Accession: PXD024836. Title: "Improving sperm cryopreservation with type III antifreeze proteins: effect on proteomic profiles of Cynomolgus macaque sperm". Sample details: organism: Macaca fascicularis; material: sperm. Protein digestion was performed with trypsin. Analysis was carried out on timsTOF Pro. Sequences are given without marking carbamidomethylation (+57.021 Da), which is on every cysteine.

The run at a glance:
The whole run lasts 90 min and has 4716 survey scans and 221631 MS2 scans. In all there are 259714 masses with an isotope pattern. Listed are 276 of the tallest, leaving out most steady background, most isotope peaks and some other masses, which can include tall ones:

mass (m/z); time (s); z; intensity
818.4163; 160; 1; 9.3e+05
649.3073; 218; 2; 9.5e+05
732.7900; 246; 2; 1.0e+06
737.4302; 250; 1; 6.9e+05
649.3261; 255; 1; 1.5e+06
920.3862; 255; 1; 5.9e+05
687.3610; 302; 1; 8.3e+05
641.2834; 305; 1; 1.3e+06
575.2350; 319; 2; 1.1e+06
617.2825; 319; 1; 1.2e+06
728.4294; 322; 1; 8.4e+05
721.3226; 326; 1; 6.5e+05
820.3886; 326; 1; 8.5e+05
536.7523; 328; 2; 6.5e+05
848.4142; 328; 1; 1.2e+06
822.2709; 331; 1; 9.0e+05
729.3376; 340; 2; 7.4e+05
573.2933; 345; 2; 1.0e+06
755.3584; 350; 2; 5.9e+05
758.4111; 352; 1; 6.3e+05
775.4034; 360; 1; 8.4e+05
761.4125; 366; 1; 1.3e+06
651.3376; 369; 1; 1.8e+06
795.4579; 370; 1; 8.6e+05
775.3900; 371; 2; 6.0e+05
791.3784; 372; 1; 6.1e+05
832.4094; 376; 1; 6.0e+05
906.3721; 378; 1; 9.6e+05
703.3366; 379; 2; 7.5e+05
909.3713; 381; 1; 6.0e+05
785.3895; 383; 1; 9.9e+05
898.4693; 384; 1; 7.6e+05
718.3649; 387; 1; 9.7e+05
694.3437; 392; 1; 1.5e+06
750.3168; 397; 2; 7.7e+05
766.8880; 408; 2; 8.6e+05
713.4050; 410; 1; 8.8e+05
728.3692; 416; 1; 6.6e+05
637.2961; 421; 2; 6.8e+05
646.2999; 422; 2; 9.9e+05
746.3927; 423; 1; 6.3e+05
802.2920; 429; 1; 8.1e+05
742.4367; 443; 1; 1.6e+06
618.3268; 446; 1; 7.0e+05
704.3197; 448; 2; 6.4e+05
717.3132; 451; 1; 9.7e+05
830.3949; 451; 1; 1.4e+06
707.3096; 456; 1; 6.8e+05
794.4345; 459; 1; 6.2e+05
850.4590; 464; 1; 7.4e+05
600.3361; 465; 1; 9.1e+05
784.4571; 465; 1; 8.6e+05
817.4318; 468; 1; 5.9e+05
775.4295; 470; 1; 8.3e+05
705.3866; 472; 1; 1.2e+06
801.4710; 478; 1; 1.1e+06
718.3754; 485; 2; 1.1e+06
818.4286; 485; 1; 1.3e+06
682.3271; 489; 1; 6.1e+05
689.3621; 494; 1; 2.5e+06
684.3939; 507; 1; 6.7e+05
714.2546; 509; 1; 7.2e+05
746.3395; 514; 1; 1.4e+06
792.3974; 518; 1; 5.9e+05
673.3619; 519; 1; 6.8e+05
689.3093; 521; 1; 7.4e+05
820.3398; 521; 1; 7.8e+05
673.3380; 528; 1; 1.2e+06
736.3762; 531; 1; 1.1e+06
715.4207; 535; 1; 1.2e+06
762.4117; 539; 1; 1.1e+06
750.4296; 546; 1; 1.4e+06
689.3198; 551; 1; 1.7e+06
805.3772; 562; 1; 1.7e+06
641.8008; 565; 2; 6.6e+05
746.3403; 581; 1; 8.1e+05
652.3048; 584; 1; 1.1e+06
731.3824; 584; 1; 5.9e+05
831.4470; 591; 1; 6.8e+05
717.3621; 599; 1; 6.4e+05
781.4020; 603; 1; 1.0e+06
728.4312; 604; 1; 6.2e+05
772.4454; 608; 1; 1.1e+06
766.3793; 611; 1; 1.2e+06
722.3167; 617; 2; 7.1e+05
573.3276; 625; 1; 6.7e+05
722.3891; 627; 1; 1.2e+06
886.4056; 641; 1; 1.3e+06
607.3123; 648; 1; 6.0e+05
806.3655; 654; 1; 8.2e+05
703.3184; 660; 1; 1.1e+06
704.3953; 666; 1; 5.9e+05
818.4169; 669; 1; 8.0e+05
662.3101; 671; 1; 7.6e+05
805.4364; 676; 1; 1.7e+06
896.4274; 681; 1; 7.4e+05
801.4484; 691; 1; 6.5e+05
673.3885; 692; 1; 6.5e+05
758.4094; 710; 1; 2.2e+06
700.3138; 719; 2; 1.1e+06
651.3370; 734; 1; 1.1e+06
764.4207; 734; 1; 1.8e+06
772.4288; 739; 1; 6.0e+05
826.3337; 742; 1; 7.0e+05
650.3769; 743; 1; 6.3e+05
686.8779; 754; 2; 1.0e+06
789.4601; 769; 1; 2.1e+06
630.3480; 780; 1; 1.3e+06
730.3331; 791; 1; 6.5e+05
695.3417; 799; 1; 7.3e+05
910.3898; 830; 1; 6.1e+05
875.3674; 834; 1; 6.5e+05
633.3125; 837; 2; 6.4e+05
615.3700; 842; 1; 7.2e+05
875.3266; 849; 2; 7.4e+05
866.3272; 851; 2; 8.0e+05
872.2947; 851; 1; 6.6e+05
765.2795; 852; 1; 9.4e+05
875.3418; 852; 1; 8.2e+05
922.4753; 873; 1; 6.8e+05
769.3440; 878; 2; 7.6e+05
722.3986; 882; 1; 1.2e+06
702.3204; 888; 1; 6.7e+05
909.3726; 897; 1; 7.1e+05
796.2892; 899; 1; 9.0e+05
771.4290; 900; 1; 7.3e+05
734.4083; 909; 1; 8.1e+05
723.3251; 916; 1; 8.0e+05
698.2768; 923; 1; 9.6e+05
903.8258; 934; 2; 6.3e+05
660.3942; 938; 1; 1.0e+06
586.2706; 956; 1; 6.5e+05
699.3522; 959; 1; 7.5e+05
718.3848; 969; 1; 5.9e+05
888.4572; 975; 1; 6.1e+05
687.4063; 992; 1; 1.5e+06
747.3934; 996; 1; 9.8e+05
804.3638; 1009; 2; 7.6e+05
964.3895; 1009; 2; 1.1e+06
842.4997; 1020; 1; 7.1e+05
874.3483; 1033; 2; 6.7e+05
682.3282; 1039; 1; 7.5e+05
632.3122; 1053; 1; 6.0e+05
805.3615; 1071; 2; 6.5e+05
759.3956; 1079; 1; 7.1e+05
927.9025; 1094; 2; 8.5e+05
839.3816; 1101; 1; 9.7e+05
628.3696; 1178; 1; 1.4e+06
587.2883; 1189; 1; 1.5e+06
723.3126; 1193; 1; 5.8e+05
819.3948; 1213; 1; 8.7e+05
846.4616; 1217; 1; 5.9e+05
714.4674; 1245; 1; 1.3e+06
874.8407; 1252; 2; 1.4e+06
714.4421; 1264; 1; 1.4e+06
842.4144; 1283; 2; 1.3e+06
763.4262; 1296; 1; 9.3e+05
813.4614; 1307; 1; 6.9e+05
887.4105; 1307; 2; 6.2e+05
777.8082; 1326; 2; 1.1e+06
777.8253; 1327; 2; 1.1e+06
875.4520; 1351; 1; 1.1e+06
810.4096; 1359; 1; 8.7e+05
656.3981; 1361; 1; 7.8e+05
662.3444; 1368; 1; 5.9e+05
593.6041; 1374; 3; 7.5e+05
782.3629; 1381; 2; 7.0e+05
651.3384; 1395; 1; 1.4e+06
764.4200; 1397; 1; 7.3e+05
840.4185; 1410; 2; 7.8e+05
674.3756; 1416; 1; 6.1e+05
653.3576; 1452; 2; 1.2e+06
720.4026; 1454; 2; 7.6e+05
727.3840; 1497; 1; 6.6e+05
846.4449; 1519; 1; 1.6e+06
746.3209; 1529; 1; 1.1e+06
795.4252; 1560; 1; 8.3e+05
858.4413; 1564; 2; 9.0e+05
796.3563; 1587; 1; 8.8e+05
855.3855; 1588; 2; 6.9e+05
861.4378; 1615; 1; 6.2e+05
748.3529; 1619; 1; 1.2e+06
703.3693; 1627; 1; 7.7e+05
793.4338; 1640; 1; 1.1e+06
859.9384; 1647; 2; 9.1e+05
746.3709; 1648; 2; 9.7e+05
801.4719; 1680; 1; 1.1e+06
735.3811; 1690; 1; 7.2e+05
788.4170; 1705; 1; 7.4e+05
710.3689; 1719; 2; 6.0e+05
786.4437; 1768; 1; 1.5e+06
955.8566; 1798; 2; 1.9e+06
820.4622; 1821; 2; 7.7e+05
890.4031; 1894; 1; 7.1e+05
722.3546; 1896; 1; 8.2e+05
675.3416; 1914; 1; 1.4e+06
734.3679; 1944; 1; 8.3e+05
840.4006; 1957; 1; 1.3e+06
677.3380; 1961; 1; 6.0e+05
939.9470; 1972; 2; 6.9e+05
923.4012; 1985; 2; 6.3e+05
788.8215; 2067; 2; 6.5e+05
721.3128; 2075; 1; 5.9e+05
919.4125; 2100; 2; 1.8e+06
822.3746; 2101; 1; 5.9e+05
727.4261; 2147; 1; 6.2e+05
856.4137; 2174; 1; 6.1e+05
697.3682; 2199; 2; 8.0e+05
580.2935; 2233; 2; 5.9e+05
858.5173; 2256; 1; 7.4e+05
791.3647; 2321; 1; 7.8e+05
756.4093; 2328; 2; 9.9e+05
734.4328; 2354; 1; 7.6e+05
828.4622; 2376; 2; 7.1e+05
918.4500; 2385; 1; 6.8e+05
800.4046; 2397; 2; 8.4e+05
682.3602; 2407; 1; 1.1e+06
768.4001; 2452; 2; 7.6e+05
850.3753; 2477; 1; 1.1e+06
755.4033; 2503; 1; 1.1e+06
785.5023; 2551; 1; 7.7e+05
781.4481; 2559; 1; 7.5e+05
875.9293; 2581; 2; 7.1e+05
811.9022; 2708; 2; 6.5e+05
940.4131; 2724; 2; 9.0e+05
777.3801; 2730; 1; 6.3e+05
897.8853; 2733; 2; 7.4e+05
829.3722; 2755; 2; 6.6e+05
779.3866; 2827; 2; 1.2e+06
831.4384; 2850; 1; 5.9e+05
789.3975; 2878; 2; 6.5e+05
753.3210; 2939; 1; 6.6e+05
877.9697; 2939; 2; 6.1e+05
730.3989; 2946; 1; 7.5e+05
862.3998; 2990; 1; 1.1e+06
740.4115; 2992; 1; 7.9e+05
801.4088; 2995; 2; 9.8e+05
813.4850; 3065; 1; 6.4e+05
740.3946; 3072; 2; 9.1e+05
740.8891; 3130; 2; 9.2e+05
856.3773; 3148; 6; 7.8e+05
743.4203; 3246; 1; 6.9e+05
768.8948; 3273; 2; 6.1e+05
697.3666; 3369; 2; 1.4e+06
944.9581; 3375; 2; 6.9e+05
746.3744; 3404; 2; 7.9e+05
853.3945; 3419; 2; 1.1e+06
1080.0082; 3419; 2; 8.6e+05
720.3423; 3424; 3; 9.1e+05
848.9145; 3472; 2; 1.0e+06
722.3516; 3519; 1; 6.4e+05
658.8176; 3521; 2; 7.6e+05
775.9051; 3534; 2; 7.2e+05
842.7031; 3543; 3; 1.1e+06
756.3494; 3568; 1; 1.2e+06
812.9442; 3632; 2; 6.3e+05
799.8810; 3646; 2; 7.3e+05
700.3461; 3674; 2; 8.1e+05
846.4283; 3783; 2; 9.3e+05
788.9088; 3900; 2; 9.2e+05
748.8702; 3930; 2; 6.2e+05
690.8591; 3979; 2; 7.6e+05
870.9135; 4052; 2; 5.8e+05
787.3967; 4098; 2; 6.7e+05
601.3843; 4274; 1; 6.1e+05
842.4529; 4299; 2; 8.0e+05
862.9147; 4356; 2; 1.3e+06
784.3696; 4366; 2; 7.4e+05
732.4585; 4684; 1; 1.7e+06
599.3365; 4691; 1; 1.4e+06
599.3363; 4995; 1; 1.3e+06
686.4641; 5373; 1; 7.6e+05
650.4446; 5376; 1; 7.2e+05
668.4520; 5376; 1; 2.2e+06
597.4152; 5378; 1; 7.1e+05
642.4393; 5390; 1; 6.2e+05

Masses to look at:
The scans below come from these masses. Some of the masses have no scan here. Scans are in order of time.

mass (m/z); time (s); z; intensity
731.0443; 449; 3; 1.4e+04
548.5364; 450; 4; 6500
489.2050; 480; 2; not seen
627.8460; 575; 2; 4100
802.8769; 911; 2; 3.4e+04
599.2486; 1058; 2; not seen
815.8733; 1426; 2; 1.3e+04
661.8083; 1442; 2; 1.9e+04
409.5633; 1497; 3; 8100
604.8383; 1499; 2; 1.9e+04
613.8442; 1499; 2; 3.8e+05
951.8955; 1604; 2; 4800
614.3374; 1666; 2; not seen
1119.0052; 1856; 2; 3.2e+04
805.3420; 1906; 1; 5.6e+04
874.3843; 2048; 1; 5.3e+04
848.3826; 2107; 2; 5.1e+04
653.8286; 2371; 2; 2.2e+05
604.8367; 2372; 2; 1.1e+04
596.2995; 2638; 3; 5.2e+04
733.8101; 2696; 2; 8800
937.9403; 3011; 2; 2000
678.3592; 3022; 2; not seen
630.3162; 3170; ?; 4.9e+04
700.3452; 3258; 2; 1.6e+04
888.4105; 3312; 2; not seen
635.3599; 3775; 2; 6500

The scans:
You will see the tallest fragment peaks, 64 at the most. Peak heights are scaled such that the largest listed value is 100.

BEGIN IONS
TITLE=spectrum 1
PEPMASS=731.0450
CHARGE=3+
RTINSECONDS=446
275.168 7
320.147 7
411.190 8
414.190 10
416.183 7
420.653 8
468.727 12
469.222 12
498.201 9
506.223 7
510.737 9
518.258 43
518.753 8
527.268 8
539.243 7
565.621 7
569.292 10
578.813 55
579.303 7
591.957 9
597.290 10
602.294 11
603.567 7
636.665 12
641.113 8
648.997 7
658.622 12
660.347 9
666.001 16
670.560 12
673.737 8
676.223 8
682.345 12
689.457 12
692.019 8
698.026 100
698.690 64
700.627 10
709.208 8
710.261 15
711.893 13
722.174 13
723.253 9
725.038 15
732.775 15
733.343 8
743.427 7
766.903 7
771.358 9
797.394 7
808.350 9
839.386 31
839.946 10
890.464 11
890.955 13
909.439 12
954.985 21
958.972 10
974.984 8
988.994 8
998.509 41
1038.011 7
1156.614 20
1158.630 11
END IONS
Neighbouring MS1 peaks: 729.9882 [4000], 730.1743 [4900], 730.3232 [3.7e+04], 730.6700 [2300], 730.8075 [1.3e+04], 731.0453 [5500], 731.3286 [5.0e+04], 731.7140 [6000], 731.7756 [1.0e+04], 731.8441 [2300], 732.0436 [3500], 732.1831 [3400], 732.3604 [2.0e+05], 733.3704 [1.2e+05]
Assignments:
* 275.168 = y(2) +QK
* 743.427 = y(6)
* 1156.614 = y(10)
* 578.813 = y(10) 2+
* 839.946 = y(14) 2+
* 890.464 = y(15) 2+ +T
* 636.665 = y(16) 3+ +Q
* 698.026 = y(18) 3+ +PS
* 518.258 = b(9) 2+
* 958.972 = b(17) 2+
* 766.903 = y(13)-H2O 2+
* 988.994 = y(17)-H2O 2+
* 1038.011 = y(18)-NH3 2+
* 725.038 = p-H2O 3+
* 414.190 = int PSQT
Likeliest peptide: VPSQTQEHKPSTQNLQLQK, 0.90

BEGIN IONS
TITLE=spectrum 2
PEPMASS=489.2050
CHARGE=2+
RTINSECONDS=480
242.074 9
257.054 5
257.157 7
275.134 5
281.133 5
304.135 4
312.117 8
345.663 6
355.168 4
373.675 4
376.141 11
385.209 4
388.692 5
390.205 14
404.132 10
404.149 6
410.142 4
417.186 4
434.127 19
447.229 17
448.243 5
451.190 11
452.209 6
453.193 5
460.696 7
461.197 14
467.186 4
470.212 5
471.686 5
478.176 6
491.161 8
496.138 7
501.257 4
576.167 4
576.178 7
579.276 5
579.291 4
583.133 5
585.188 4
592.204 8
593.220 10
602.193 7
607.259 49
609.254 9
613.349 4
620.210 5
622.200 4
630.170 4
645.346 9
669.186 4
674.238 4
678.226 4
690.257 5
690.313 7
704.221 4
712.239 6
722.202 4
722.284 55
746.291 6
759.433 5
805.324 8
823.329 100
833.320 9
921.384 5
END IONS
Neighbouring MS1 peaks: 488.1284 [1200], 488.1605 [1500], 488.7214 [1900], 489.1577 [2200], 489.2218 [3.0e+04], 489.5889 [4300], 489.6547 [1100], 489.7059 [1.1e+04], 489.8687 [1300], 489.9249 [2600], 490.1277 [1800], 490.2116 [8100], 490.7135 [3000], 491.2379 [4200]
Assignments:
* 390.205 = y(3) +WGK
* 447.229 = y(4) +G
* 607.259 = y(5) +C
* 304.135 = y(5) 2+
* 722.284 = y(6) +D
* 823.329 = y(7) +T
* 460.696 = y(8) 2+ +P
* 805.324 = y(7)-H2O
* 404.132 = int CGW
* 434.127 = int TDCG
Likeliest peptide: GPTDCGWGK, 0.99

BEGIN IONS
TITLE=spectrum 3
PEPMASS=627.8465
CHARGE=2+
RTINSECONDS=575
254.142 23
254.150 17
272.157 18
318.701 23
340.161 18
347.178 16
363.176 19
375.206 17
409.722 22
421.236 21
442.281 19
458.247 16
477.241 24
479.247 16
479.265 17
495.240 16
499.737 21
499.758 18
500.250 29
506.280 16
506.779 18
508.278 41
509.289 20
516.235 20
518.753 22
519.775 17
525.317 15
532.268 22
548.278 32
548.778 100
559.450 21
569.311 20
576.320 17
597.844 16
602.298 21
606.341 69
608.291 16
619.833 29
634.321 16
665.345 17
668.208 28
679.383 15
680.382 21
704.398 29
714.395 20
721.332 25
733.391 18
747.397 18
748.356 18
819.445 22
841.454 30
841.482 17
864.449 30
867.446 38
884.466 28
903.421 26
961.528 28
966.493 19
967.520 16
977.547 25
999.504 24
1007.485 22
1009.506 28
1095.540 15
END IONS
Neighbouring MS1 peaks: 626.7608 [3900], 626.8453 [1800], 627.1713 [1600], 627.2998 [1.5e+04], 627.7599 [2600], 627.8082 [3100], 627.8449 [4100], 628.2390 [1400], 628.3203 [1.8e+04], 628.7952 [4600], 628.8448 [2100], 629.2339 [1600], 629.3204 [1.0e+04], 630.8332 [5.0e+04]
Assignments:
* 576.320 = y(5)
* 747.397 = y(6) +K(carb)
* 884.466 = y(7) +H
* 272.157 = b(3) +VTA
* 508.278 = b(5) +VH
* 679.383 = b(6) +K(carb)
* 864.449 = b(8) +AN
* 977.547 = b(9) +I
* 867.446 = y(7)-NH3
* 966.493 = y(8)-NH3
* 569.311 = y(10)-H2O 2+
* 254.150 = b(3)-H2O
* 733.391 = b(7)-NH3
Likeliest peptide: VTAVHK(carb)ANIMK, 0.60; else (carb)-VTAVHKANIMK, 0.15; else other, 0.25

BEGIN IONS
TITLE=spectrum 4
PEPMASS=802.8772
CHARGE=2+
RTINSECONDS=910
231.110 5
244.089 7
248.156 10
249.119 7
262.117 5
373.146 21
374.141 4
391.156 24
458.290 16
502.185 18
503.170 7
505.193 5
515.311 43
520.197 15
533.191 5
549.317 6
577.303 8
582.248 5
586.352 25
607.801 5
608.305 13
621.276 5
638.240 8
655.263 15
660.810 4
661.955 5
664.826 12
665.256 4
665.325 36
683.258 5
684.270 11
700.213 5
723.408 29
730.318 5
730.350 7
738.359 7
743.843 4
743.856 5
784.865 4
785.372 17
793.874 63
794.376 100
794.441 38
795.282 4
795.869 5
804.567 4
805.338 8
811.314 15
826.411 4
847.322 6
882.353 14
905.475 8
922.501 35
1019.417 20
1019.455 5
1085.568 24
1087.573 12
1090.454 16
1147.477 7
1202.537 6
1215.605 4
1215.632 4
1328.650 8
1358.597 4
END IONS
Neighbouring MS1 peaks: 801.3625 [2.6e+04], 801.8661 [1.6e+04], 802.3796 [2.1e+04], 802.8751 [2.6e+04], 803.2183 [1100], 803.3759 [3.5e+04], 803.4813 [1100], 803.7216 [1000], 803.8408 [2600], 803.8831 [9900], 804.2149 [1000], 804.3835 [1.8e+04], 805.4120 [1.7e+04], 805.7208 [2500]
Assignments:
* 248.156 = y(2) +TK
* 458.290 = y(4) +PI
* 515.311 = y(5) +G
* 586.352 = y(6) +A
* 723.408 = y(7) +H
* 794.441 = y(8) +A
* 922.501 = y(9) +Q
* 1085.568 = y(10) +Y
* 607.801 = y(11) 2+ +E
* 1328.650 = y(12) +N
* 664.826 = y(12) 2+
* 738.359 = y(13) 2+ +F
* 391.156 = b(3) +EFN
* 520.197 = b(4) +E
* 683.258 = b(5) +Y
* 811.314 = b(6) +Q
* 882.353 = b(7) +A
* 1019.417 = b(8) +H
* 1090.454 = b(9) +A
* 1147.477 = b(10) +G
* 905.475 = y(9)-NH3
* 373.146 = b(3)-H2O
* 502.185 = b(4)-H2O
* 503.170 = b(4)-NH3
* 665.256 = b(5)-H2O
* 249.119 = a(2)
* 655.263 = a(5)
* 793.874 = p-H2O 2+
* 794.376 = p-NH3 2+
* 244.089 = int NE
* 262.117 = int FN
Likeliest peptide: EFNEYQAHAGPITK, 0.99

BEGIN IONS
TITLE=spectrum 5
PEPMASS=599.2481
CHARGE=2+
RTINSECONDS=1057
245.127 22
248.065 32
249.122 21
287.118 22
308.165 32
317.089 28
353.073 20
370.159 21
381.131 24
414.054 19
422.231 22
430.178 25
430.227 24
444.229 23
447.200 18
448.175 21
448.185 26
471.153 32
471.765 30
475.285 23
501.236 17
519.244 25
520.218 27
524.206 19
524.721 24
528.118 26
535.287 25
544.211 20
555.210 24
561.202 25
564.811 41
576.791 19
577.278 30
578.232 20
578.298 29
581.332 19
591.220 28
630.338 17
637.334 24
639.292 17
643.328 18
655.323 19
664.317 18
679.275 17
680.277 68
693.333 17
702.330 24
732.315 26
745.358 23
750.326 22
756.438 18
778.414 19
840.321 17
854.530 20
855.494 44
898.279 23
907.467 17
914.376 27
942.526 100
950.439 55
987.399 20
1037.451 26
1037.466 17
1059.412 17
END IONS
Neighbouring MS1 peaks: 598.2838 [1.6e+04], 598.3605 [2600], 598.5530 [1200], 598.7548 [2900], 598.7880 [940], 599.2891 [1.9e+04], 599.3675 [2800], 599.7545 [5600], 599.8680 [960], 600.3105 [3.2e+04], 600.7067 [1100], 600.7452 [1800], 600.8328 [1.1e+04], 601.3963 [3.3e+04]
Assignments:
* 287.118 = y(2) +MH
* 578.232 = y(4) +QY
* 679.275 = y(5) +T
* 750.326 = y(6) +A
* 950.439 = y(8) +SL
* 1037.466 = y(9) +S
* 519.244 = y(9) 2+
* 248.065 = b(2) +CS
* 448.185 = b(4) +SL
* 561.202 = y(4)-NH3
* 732.315 = y(6)-H2O
* 317.089 = b(3)-H2O
* 430.178 = b(4)-H2O
Likeliest peptide: CSSLATQYMH, 0.99

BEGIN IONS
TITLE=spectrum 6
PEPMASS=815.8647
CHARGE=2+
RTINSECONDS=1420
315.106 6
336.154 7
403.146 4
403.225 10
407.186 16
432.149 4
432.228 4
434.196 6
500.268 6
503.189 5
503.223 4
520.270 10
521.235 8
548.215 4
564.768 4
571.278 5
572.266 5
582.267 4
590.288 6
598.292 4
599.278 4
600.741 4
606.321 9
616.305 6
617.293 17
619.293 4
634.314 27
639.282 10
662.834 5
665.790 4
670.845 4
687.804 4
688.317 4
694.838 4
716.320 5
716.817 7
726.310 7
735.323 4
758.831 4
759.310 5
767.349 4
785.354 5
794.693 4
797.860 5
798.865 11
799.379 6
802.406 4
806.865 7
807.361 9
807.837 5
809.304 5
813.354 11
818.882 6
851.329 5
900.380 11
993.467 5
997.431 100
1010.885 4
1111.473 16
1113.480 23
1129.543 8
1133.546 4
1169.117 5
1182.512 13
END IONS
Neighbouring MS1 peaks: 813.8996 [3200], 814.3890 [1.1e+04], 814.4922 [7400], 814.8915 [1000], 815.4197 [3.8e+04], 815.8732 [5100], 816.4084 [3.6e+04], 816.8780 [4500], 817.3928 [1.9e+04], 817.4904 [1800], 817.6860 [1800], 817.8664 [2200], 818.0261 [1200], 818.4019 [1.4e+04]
Assignments:
* 582.267 = y(4)
* 639.282 = y(5) +G
* 726.310 = y(6) +S
* 813.354 = y(7) +S
* 407.186 = y(7) 2+
* 900.380 = y(8) +S
* 997.431 = y(9) +P
* 1111.473 = y(10) +N
* 1182.512 = y(11) +A
* 520.270 = b(5)
* 634.314 = b(6) +N
* 616.305 = b(6)-H2O
* 617.293 = b(6)-NH3
* 606.321 = a(6)
* 806.865 = p-H2O 2+
* 807.361 = p-NH3 2+
* 336.154 = int STF
Likeliest peptide: ISTFANPSSSGQCFK, 0.90

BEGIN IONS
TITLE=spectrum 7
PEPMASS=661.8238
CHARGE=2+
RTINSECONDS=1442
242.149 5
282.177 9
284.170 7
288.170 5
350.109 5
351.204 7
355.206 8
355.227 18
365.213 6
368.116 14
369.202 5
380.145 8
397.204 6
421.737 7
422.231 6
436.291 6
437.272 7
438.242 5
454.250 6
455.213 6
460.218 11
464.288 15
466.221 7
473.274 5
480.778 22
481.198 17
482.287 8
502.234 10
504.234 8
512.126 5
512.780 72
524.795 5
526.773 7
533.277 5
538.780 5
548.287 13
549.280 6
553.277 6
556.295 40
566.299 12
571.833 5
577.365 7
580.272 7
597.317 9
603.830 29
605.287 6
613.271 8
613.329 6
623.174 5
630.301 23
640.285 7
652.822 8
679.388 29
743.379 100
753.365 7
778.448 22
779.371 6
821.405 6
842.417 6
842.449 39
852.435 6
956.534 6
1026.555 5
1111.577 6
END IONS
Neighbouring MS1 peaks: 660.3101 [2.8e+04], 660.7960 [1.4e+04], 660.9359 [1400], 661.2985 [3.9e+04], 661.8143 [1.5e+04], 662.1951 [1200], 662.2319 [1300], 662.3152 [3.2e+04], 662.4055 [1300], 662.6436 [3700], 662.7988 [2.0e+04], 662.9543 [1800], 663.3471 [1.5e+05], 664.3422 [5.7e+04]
Assignments:
* 284.170 = y(2) +HK
* 355.206 = y(3) +A
* 502.234 = y(4) +M(ox)
* 630.301 = y(5) +Q
* 743.379 = y(6) +I
* 842.449 = y(7) +V
* 421.737 = y(7) 2+
* 605.287 = y(10) 2+ +SS(ph)L
* 368.116 = b(3) +LSS(ph)
* 481.198 = b(4) +L
* 580.272 = b(5) +V
* 821.405 = b(7) +IQ
* 438.242 = y(4)-CH4SO
* 566.299 = y(5)-CH4SO
* 613.271 = y(5)-NH3
* 679.388 = y(6)-CH4SO
* 778.448 = y(7)-CH4SO
* 512.780 = y(9)-H3PO4 2+
* 1111.577 = y(10)-H3PO4
* 556.295 = y(10)-H3PO4 2+
* 350.109 = b(3)-H2O
* 482.287 = b(5)-H3PO4
* 652.822 = p-H2O 2+
* 242.149 = int IQ
* 460.218 = int IQM(ox)A
Likeliest peptide: LSS(ph)LVIQM(ox)AHK, 0.90; else LS(ph)SLVIQM(ox)AHK, 0.05

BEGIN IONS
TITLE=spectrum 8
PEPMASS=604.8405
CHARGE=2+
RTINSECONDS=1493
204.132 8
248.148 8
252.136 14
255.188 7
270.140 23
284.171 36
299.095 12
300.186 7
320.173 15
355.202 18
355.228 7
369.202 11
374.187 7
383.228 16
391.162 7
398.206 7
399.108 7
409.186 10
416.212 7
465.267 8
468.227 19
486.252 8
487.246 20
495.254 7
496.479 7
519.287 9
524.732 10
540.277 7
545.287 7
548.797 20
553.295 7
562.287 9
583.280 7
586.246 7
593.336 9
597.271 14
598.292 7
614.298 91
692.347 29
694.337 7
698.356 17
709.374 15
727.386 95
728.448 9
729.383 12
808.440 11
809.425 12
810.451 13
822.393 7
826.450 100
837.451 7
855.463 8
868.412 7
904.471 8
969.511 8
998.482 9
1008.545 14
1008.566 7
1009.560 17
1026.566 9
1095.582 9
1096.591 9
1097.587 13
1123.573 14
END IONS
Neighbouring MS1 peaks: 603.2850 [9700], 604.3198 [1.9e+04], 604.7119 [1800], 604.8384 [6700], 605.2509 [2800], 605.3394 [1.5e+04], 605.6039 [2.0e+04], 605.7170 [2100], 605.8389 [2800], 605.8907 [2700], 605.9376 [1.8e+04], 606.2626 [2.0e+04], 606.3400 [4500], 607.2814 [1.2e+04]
Assignments:
* 284.171 = y(2) +HK
* 355.202 = y(3) +A
* 486.252 = y(4) +M
* 614.298 = y(5) +Q
* 727.386 = y(6) +I
* 826.450 = y(7) +V
* 1026.566 = y(9) +SL
* 1095.582 = y(10) +S(-h2o)
* 270.140 = b(3) +LS(-h2o)S
* 383.228 = b(4) +L
* 597.271 = y(5)-NH3
* 809.425 = y(7)-NH3
* 1008.566 = y(9)-H2O
* 1009.560 = y(9)-NH3
* 252.136 = b(3)-H2O
* 837.451 = b(8)-NH3
* 355.228 = a(4)
* 300.186 = int SLV
* 1096.591 = y(10) M+1
* 1097.587 = y(10) M+2
Likeliest peptide: LS(-h2o)SLVIQMAHK, 0.60; else LSS(-h2o)LVIQMAHK, 0.30

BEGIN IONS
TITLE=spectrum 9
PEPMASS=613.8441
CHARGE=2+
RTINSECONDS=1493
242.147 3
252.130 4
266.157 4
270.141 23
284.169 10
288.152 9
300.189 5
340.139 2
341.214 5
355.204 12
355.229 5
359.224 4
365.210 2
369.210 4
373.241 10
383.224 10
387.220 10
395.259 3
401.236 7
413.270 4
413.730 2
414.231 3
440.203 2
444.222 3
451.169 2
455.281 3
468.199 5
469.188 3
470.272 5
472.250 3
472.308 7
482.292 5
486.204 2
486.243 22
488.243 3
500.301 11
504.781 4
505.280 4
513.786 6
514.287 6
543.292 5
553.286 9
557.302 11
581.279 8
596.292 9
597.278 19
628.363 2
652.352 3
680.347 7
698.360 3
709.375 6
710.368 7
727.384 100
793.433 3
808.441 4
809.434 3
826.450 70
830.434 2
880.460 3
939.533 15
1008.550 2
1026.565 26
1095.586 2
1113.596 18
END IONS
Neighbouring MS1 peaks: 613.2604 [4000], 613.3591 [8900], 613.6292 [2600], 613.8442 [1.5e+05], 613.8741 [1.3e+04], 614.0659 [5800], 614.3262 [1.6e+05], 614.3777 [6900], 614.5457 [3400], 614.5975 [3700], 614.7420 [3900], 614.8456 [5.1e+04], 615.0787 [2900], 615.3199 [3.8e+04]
Compared with scan 7, the neutral mass is about 95.96 Da lighter. Recurring here: scan 7's y(2) and y(3). Shifted by that mass, divided by the ion's charge: that scan's y(10) 2+ to 557.302.
Assignments:
* 284.169 = y(2) +HK
* 355.204 = y(3) +A
* 486.243 = y(4) +M
* 727.384 = y(6) +IQ
* 826.450 = y(7) +V
* 413.730 = y(7) 2+
* 939.533 = y(8) +L
* 470.272 = y(8) 2+
* 1026.565 = y(9) +S
* 513.786 = y(9) 2+
* 1113.596 = y(10) +S
* 557.302 = y(10) 2+
* 288.152 = b(3) +LSS
* 401.236 = b(4) +L
* 500.301 = b(5) +V
* 266.157 = y(2)-H2O
* 597.278 = y(5)-NH3
* 1008.550 = y(9)-H2O
* 504.781 = y(9)-H2O 2+
* 1095.586 = y(10)-H2O
* 270.141 = b(3)-H2O
* 383.224 = b(4)-H2O
* 482.292 = b(5)-H2O
* 373.241 = a(4)
* 472.308 = a(5)
* 242.147 = int IQ
* 300.189 = int SLV
* 340.139 = int MAH
* 341.214 = int VIQ
* 387.220 = int SSLV
* 413.270 = int SLVI
* 444.222 = int IQMA
* 468.199 = int QMAH
* 472.250 = int VIQM
* 505.280 = y(9)-H2O 2+ M+1
* 514.287 = y(9) 2+ M+1
Likeliest peptide: LSSLVIQMAHK, 0.99

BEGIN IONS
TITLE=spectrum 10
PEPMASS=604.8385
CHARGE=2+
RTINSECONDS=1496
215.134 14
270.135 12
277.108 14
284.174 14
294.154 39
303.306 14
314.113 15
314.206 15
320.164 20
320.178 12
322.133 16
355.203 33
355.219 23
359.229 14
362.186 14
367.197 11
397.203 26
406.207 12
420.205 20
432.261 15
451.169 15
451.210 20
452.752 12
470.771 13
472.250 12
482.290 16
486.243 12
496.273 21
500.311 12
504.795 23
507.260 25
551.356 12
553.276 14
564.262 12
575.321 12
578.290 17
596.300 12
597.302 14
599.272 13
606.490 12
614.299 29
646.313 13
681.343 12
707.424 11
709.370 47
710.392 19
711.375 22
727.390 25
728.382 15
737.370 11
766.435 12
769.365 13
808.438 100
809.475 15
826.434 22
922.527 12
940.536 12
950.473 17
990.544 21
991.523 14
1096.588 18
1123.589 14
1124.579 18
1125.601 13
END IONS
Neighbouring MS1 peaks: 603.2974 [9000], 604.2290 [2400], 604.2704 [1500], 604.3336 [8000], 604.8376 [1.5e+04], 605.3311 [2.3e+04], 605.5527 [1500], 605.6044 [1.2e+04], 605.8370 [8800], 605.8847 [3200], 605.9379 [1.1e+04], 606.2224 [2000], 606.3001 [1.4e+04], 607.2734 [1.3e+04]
Assignments: nothing assigned
Likeliest peptide: unassigned

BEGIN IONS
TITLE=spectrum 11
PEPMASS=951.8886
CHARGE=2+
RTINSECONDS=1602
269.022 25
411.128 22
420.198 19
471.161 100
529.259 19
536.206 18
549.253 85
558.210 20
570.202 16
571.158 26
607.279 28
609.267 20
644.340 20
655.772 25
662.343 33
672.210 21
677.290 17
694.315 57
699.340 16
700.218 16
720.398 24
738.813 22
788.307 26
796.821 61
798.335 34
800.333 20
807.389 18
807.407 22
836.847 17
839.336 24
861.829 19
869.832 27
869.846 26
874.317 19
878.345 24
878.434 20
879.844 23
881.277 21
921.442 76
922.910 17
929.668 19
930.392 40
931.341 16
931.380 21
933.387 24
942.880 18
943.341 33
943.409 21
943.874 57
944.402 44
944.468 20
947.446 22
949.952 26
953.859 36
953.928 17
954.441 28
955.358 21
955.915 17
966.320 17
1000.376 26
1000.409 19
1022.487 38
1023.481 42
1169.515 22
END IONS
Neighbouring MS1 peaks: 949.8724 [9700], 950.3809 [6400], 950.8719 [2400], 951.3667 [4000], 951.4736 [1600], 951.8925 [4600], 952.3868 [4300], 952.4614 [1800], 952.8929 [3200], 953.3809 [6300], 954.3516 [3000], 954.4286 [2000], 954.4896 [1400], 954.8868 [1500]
Assignments:
* 607.279 = y(4)
* 694.315 = y(5) +S
* 807.407 = y(6) +L
* 921.442 = y(7) +N
* 1022.487 = y(8) +T
* 796.821 = y(12) 2+
* 878.345 = y(13) 2+ +Y
* 471.161 = b(3) +FYC
* 558.210 = b(4) +S
* 881.277 = b(6) +CY
* 677.290 = y(5)-NH3
* 788.307 = y(12)-NH3 2+
* 869.846 = y(13)-NH3 2+
* 700.218 = b(5)-H2O
* 942.880 = p-H2O 2+
* 411.128 = int YCS
* 571.158 = int YCSC
Likeliest peptide: FYCSCYTNLSCKEK(carb), 0.45; else FYCSCYTNLSCK(carb)EK, 0.40; else other, 0.15

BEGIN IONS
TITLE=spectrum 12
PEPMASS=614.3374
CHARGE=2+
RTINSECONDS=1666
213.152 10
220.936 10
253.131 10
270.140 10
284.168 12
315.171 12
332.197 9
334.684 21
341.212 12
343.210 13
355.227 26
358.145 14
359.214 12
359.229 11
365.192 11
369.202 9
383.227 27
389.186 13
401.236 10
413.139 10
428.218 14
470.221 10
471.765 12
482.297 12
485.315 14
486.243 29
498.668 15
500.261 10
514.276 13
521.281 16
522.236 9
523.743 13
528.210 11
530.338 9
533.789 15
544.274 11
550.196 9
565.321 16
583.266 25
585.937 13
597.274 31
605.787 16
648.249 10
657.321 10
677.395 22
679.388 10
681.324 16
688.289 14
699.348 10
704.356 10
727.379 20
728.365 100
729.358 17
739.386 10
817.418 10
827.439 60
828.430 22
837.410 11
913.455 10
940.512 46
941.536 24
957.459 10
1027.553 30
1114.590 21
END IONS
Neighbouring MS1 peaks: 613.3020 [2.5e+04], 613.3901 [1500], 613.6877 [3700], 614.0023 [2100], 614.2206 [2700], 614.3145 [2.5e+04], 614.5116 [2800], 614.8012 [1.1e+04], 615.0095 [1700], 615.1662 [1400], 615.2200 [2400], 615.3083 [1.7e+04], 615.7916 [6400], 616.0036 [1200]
Relative to scan 9, this peptide measures about 0.99 Da heavier. The peaks in common include that scan's b(4), y(2) and y(4). Shifted by that mass, divided by the ion's charge: scan 9's y(6) to 728.365, y(7) to 827.439, y(8) to 940.512, y(9) to 1027.553, y(9) 2+ to 514.276.
Assignments:
* 284.168 = y(2) +HK
* 486.243 = y(4) +MA
* 728.365 = y(6) +IQ(deam)
* 827.439 = y(7) +V
* 940.512 = y(8) +L
* 1027.553 = y(9) +S
* 514.276 = y(9) 2+
* 1114.590 = y(10) +S
* 401.236 = b(4)
* 270.140 = b(3)-H2O
* 383.227 = b(4)-H2O
* 482.297 = b(5)-H2O
Likeliest peptide: LSSLVIQ(deam)MAHK, 0.95

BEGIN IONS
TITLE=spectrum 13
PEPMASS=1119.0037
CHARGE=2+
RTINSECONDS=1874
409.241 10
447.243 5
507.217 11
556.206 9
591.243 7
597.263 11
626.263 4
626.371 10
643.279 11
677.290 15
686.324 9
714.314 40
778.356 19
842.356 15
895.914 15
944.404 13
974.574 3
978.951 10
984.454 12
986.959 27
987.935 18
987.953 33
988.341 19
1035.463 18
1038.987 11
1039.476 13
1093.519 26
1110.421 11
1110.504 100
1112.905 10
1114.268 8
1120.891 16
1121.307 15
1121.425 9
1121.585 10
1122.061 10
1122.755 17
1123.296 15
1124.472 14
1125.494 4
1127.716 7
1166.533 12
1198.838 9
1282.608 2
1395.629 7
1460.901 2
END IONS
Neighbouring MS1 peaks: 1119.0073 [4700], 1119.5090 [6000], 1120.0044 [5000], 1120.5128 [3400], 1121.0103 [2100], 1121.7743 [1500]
Assignments:
* 591.243 = y(5)
* 1166.533 = y(10)
* 1395.629 = y(13) +AAS
* 986.959 = y(20) 2+
* 643.279 = b(6)
* 714.314 = b(7) +A
* 842.356 = b(9) +GA
* 984.454 = b(11) +AA
* 686.324 = a(7)
* 1110.504 = p-NH3 2+
Likeliest peptide: YTPSGHAGAAASESLFVSNHAY, 0.90

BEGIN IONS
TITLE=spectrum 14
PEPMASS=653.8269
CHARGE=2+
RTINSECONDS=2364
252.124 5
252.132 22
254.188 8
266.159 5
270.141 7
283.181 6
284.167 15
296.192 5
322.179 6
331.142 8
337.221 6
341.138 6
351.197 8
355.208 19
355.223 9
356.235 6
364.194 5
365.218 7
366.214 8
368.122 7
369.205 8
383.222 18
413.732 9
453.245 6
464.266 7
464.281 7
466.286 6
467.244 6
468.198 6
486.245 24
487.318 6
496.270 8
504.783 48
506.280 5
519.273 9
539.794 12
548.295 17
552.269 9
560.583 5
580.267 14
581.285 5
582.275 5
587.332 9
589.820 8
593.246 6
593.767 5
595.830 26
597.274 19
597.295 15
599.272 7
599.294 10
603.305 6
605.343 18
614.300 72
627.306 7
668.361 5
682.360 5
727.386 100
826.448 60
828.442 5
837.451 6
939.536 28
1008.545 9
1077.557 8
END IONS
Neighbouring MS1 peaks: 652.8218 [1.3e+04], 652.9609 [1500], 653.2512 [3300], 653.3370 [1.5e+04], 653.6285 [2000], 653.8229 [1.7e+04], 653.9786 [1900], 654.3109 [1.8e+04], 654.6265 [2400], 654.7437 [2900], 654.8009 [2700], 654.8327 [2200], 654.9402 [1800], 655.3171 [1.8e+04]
Against scan 7, this peptide measures about 15.99 Da lighter. The peaks in common include scan 7's b(3), b(5), y(2) and y(3). Moved by the same mass, divided by the ion's charge: that scan's y(4) to 486.245, y(5) to 614.300, y(6) to 727.386, y(7) to 826.448, y(7) 2+ to 413.732.
Assignments:
* 284.167 = y(2) +HK
* 355.208 = y(3) +A
* 486.245 = y(4) +M
* 614.300 = y(5) +Q
* 727.386 = y(6) +I
* 364.194 = y(6) 2+
* 826.448 = y(7) +V
* 413.732 = y(7) 2+
* 939.536 = y(8) +L
* 597.295 = y(10) 2+ +SS(ph)
* 368.122 = b(3) +LSS(ph)
* 580.267 = b(5) +LV
* 266.159 = y(2)-H2O
* 597.274 = y(5)-NH3
* 1008.545 = y(9)-H3PO4
* 504.783 = y(9)-H3PO4 2+
* 548.295 = y(10)-H3PO4 2+
* 270.141 = b(3)-H3PO4
* 383.222 = b(4)-H3PO4
* 331.142 = int QMA
* 468.198 = int QMAH
Likeliest peptide: LSS(ph)LVIQMAHK, 0.90; else LS(ph)SLVIQMAHK, 0.05

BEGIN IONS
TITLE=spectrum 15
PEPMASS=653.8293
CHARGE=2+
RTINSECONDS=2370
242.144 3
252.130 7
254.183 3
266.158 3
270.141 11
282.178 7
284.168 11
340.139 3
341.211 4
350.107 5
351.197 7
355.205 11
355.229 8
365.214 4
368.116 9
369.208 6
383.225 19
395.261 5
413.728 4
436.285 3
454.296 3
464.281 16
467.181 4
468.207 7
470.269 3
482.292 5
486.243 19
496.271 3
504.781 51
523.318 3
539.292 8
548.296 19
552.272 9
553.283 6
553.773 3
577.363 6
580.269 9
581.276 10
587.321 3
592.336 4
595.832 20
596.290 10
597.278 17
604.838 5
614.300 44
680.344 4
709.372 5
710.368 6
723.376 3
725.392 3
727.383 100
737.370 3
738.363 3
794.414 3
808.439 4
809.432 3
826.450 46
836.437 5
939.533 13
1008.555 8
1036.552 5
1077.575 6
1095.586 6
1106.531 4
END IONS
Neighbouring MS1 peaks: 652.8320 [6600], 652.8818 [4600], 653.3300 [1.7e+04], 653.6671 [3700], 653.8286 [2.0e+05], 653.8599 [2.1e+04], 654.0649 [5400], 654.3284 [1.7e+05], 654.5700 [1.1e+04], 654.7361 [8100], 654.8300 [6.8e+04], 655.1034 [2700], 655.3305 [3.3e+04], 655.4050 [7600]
Same precursor as scan 14 and at about the same time. Shared peaks include scan 14's y(2), y(3), y(4), y(5), y(6), y(7), y(7) 2+ and y(8).
Assignments:
* 284.168 = y(2) +HK
* 355.205 = y(3) +A
* 486.243 = y(4) +M
* 614.300 = y(5) +Q
* 727.383 = y(6) +I
* 826.450 = y(7) +V
* 413.728 = y(7) 2+
* 939.533 = y(8) +L
* 470.269 = y(8) 2+
* 1106.531 = y(9) +S(ph)
* 553.773 = y(9) 2+
* 368.116 = b(3) +LSS(ph)
* 580.269 = b(5) +LV
* 266.158 = y(2)-H2O
* 597.278 = y(5)-NH3
* 1008.555 = y(9)-H3PO4
* 504.781 = y(9)-H3PO4 2+
* 1095.586 = y(10)-H3PO4
* 548.296 = y(10)-H3PO4 2+
* 270.141 = b(3)-H3PO4
* 350.107 = b(3)-H2O
* 383.225 = b(4)-H3PO4
* 482.292 = b(5)-H3PO4
* 552.272 = a(5)
* 604.838 = p-H3PO4 2+
* 340.139 = int MAH
* 341.211 = int VIQ
* 454.296 = int LVIQ
* 467.181 = int SS(ph)LV
Likeliest peptide: LSS(ph)LVIQMAHK, 0.99

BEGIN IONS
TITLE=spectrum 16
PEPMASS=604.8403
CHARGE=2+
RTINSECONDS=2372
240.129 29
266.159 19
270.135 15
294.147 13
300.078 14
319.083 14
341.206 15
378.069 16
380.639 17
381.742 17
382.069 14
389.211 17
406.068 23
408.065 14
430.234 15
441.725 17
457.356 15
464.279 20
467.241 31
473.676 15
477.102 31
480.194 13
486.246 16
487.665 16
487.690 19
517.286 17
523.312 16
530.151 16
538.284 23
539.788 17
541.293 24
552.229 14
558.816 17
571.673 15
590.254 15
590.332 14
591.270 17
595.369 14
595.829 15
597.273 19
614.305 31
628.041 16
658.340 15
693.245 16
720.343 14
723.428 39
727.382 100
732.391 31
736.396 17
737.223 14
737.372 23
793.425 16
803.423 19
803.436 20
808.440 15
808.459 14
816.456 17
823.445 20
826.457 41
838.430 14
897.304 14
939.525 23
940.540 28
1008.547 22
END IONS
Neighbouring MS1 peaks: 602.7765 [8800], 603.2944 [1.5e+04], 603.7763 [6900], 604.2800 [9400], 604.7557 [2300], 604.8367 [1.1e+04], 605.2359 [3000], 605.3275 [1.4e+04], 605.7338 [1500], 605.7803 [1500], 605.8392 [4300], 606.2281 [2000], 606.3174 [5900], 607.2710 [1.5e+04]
Relative to scan 9, the neutral mass is about 18.01 Da lighter. The peaks in common include that scan's y(4), y(6), y(7) and y(8). Moved by the same mass: that scan's y(9) to 1008.547.
Assignments:
* 486.246 = y(4)
* 614.305 = y(5) +Q
* 727.382 = y(6) +I
* 826.457 = y(7) +V
* 939.525 = y(8) +L
* 1008.547 = y(9) +S(-h2o)
* 595.369 = b(6)
* 723.428 = b(7) +Q
* 266.159 = y(2)-H2O
* 597.273 = y(5)-NH3
* 539.788 = y(10)-NH3 2+
* 464.279 = b(5)-H2O
* 595.829 = p-H2O 2+
Likeliest peptide: LSS(-h2o)LVIQMAHK, 0.75; else LS(-h2o)SLVIQMAHK, 0.10

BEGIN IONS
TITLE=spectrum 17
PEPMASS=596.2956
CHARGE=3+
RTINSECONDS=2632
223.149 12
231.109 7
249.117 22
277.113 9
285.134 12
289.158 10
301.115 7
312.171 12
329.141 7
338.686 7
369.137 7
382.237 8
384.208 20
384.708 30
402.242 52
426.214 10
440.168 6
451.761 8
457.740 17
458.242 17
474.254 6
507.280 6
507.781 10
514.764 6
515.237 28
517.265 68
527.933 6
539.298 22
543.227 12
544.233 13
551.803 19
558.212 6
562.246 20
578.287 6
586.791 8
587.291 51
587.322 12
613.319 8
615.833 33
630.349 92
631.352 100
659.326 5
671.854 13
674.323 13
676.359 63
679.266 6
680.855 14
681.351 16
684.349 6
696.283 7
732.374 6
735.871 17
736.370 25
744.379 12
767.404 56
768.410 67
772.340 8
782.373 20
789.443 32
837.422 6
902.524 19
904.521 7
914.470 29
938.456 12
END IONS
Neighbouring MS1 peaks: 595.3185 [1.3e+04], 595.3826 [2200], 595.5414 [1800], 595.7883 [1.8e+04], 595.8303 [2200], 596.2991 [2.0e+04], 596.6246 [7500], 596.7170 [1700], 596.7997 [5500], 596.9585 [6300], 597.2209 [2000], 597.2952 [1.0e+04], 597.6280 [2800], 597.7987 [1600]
Assignments:
* 312.171 = y(2) +HR
* 426.214 = y(3) +N
* 539.298 = y(4) +L
* 676.359 = y(5) +H
* 338.686 = y(5) 2+
* 789.443 = y(6) +I
* 902.524 = y(7) +L
* 451.761 = y(7) 2+
* 551.803 = y(9) 2+ +AE
* 587.322 = y(10) 2+ +A
* 615.833 = y(11) 2+ +G
* 744.379 = y(13) 2+ +QE
* 681.351 = b(13) 2+
* 659.326 = y(5)-NH3
* 507.280 = y(8)-H2O 2+
* 507.781 = y(8)-NH3 2+
* 671.854 = y(12)-NH3 2+
* 735.871 = y(13)-NH3 2+
* 329.141 = int EGAA
* 736.370 = y(13)-NH3 2+ M+1
Likeliest peptide: NGQQEGAAELIHLNHR, 0.99

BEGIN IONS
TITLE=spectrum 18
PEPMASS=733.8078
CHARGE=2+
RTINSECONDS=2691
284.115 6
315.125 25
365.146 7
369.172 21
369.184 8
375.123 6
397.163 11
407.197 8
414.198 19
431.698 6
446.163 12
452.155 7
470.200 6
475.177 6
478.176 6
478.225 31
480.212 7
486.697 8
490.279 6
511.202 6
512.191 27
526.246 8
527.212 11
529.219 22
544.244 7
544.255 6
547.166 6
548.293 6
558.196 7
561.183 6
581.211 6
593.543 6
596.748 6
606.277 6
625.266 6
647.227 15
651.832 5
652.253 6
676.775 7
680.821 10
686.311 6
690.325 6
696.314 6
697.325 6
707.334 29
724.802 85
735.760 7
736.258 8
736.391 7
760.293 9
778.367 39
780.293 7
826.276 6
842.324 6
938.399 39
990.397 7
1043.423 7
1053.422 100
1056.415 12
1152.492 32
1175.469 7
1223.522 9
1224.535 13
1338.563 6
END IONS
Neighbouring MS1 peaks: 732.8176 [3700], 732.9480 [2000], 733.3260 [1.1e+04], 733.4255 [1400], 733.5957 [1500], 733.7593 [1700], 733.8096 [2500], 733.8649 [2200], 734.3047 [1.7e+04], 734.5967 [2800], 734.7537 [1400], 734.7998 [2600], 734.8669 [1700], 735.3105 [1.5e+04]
Assignments:
* 407.197 = y(3) +MEK
* 478.225 = y(4) +A
* 606.277 = y(5) +Q
* 707.334 = y(6) +T
* 778.367 = y(7) +A
* 938.399 = y(8) +C
* 1053.422 = y(9) +D
* 527.212 = y(9) 2+
* 1152.492 = y(10) +V
* 1223.522 = y(11) +A
* 1338.563 = y(12) +D
* 315.125 = b(3) +QDA
* 414.198 = b(4) +V
* 529.219 = b(5) +D
* 760.293 = b(7) +CA
* 690.325 = y(6)-NH3
* 397.163 = b(4)-NH3
* 511.202 = b(5)-H2O
* 512.191 = b(5)-NH3
* 1043.423 = b(10)-NH3
* 724.802 = p-H2O 2+
* 446.163 = int AVDC
* 1224.535 = y(11) M+1
Likeliest peptide: QDAVDCATQAMEK, 0.99

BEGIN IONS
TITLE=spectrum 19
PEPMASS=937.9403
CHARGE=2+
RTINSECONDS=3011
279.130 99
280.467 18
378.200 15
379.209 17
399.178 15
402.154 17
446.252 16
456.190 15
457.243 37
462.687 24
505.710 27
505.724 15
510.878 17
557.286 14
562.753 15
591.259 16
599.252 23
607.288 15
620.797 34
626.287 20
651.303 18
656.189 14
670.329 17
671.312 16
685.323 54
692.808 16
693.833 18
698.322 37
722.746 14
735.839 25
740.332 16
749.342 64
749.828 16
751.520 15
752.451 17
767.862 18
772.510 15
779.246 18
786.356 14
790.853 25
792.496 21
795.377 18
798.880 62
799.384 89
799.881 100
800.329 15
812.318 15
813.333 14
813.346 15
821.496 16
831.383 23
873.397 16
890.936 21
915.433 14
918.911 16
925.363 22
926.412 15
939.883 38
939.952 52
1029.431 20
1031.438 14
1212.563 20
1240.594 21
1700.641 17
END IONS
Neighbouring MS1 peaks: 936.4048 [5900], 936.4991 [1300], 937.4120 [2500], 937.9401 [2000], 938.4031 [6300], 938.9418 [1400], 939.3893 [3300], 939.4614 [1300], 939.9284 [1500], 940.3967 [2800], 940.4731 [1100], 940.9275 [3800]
Assignments:
* 279.130 = y(2) +PY
* 378.200 = y(3) +V
* 399.178 = b(3) +NFH
* 599.252 = b(5) +EA
* 698.322 = b(6) +V
* 813.346 = b(7) +D
* 1240.594 = b(11)
* 620.797 = b(11) 2+
* 685.323 = b(12) 2+ +E
* 749.342 = b(13) 2+ +Q
* 798.880 = b(14) 2+ +V
* 562.753 = b(10)-NH3 2+
* 670.329 = a(6)
* 799.384 = b(14) 2+ M+1
* 799.881 = b(14) 2+ M+2
Likeliest peptide: NFHEAVDQSLVEQVPY, 0.99

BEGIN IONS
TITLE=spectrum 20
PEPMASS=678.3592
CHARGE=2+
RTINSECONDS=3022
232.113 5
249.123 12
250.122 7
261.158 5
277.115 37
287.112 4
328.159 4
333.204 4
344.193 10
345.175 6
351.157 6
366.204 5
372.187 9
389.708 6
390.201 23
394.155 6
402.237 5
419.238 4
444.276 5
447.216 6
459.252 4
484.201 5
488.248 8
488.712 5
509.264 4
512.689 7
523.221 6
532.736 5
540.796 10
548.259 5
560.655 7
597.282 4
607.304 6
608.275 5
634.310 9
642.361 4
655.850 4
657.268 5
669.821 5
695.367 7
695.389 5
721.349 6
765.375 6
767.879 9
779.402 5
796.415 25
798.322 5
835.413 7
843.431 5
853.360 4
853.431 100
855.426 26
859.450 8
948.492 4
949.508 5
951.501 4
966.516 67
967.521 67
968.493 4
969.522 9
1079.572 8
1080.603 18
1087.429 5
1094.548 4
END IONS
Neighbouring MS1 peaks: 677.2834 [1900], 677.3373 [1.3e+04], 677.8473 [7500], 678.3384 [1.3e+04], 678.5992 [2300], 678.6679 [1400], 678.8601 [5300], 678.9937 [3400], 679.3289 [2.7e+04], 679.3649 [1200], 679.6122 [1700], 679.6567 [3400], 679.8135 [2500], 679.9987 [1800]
Assignments:
* 695.367 = y(6)
* 796.415 = y(7) +T
* 853.431 = y(8) +G
* 966.516 = y(9) +L
* 277.115 = b(2) +EF
* 390.201 = b(3) +I
* 389.708 = y(7)-H2O 2+
* 835.413 = y(8)-H2O
* 948.492 = y(9)-H2O
* 372.187 = b(3)-H2O
* 249.123 = a(2)
* 261.158 = int FI
* 967.521 = y(9) M+1
Likeliest peptide: EFILGTSQFSVK, 0.90

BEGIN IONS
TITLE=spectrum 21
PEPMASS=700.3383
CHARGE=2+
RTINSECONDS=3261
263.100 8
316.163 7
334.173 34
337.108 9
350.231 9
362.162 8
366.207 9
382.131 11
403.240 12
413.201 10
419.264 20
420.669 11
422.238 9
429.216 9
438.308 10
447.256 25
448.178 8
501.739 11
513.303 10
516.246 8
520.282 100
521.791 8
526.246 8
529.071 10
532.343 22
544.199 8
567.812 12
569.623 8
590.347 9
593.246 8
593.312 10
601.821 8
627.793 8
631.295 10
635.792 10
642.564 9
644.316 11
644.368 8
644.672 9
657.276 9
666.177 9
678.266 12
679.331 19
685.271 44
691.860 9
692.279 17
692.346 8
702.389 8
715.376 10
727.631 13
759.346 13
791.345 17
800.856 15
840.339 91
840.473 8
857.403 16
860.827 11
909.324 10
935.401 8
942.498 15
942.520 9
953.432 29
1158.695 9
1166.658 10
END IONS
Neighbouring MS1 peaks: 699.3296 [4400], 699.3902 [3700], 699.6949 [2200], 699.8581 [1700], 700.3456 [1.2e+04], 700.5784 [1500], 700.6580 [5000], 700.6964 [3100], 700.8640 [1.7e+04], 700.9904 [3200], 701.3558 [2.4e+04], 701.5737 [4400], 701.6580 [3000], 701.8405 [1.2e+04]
Assignments:
* 526.246 = y(4)
* 840.339 = y(7) +PGC
* 420.669 = y(7) 2+
* 953.432 = y(8) +L
* 334.173 = b(3) +GYL
* 447.256 = b(4) +L
* 316.163 = b(3)-H2O
* 419.264 = a(4)
* 685.271 = int PGCPCL
Likeliest peptide: GYLLLPGCPCLH, 0.75; else other, 0.25

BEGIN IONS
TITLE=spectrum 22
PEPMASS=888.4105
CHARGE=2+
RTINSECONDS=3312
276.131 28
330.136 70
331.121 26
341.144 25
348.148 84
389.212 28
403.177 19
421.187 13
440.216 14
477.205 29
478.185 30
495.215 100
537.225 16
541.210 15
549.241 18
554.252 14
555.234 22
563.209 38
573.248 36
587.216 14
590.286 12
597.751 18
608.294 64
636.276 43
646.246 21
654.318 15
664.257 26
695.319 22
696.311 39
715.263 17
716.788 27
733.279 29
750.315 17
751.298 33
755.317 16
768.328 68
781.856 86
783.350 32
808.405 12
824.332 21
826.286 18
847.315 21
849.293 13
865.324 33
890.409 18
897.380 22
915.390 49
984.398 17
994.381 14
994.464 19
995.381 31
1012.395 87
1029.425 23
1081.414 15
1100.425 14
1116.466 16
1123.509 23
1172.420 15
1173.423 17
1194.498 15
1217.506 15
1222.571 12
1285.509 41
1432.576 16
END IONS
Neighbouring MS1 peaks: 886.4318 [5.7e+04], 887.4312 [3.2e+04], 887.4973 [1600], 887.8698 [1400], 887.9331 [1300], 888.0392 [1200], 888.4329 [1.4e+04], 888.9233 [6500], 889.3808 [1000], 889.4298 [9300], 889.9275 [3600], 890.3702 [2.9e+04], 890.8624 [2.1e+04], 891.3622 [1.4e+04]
Assignments:
* 695.319 = y(5)
* 808.405 = y(6) +I
* 994.464 = y(8) +AD
* 1123.509 = y(9) +E
* 1222.571 = y(10) +V
* 781.856 = y(13) 2+ +PDQ
* 554.252 = b(5)
* 537.225 = b(5)-NH3
Likeliest peptide: VNPDQVEADIGNYWR, 0.90

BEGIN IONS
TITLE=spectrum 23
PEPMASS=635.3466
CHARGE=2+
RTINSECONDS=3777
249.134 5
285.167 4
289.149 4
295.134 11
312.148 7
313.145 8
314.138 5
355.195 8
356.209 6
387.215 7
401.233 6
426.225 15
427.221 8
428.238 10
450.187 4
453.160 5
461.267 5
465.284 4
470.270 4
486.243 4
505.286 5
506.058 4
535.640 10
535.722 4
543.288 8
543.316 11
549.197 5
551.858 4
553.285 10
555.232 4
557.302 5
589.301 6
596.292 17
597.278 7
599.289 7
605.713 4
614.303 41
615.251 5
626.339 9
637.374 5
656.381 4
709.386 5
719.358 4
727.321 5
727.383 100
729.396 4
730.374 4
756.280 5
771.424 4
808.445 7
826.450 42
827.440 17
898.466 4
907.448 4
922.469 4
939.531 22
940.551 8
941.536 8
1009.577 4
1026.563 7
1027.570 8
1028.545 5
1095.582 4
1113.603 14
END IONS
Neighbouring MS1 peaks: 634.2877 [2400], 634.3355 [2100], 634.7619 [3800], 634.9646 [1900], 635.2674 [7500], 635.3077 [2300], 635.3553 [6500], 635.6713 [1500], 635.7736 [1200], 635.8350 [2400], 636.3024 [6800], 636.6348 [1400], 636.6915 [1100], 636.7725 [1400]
Relative to scan 9, the neutral mass is about 43.00 Da heavier. Shared peaks include that scan's y(4), y(6), y(7), y(8), y(8) 2+, y(9), y(10) and y(10) 2+.
Assignments:
* 486.243 = y(4)
* 614.303 = y(5) +Q
* 727.383 = y(6) +I
* 826.450 = y(7) +V
* 939.531 = y(8) +L
* 470.270 = y(8) 2+
* 1026.563 = y(9) +S
* 1113.603 = y(10) +S
* 557.302 = y(10) 2+
* 597.278 = y(5)-NH3
* 1095.582 = y(10)-H2O
* 313.145 = b(3)-H2O
* 426.225 = b(4)-H2O
* 898.466 = b(8)-NH3
* 553.285 = b(10)-H2O 2+
* 626.339 = p-H2O 2+
* 1027.570 = y(9) M+1
Likeliest peptide: (carb)-LSSLVIQMAHK, 0.85; else other, 0.15

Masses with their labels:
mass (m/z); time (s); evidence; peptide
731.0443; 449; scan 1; VPSQTQEHKPSTQNLQLQK
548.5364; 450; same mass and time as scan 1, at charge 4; VPSQTQEHKPSTQNLQLQK
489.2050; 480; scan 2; GPTDCGWGK
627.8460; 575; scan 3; VTAVHK(carb)ANIMK (uncertain)
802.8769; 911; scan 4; EFNEYQAHAGPITK
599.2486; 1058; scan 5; CSSLATQYMH
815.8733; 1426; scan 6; ISTFANPSSSGQCFK
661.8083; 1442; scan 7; LSS(ph)LVIQM(ox)AHK (site uncertain)
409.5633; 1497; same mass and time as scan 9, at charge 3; LSSLVIQMAHK
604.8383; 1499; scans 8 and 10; LS(-h2o)SLVIQMAHK (site uncertain)
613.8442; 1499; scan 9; LSSLVIQMAHK
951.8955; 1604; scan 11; FYCSCYTNLSCKEK(carb) (site uncertain)
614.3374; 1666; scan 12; LSSLVIQ(deam)MAHK
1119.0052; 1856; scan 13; YTPSGHAGAAASESLFVSNHAY
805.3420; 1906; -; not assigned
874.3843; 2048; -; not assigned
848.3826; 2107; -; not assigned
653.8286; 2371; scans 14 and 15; LSS(ph)LVIQMAHK
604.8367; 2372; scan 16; LSS(-h2o)LVIQMAHK (site uncertain)
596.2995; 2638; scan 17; NGQQEGAAELIHLNHR
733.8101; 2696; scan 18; QDAVDCATQAMEK
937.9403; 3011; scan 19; NFHEAVDQSLVEQVPY
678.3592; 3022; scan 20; EFILGTSQFSVK
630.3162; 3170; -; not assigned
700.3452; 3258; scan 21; GYLLLPGCPCLH (uncertain)
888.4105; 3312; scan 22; VNPDQVEADIGNYWR
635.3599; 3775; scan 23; (carb)-LSSLVIQMAHK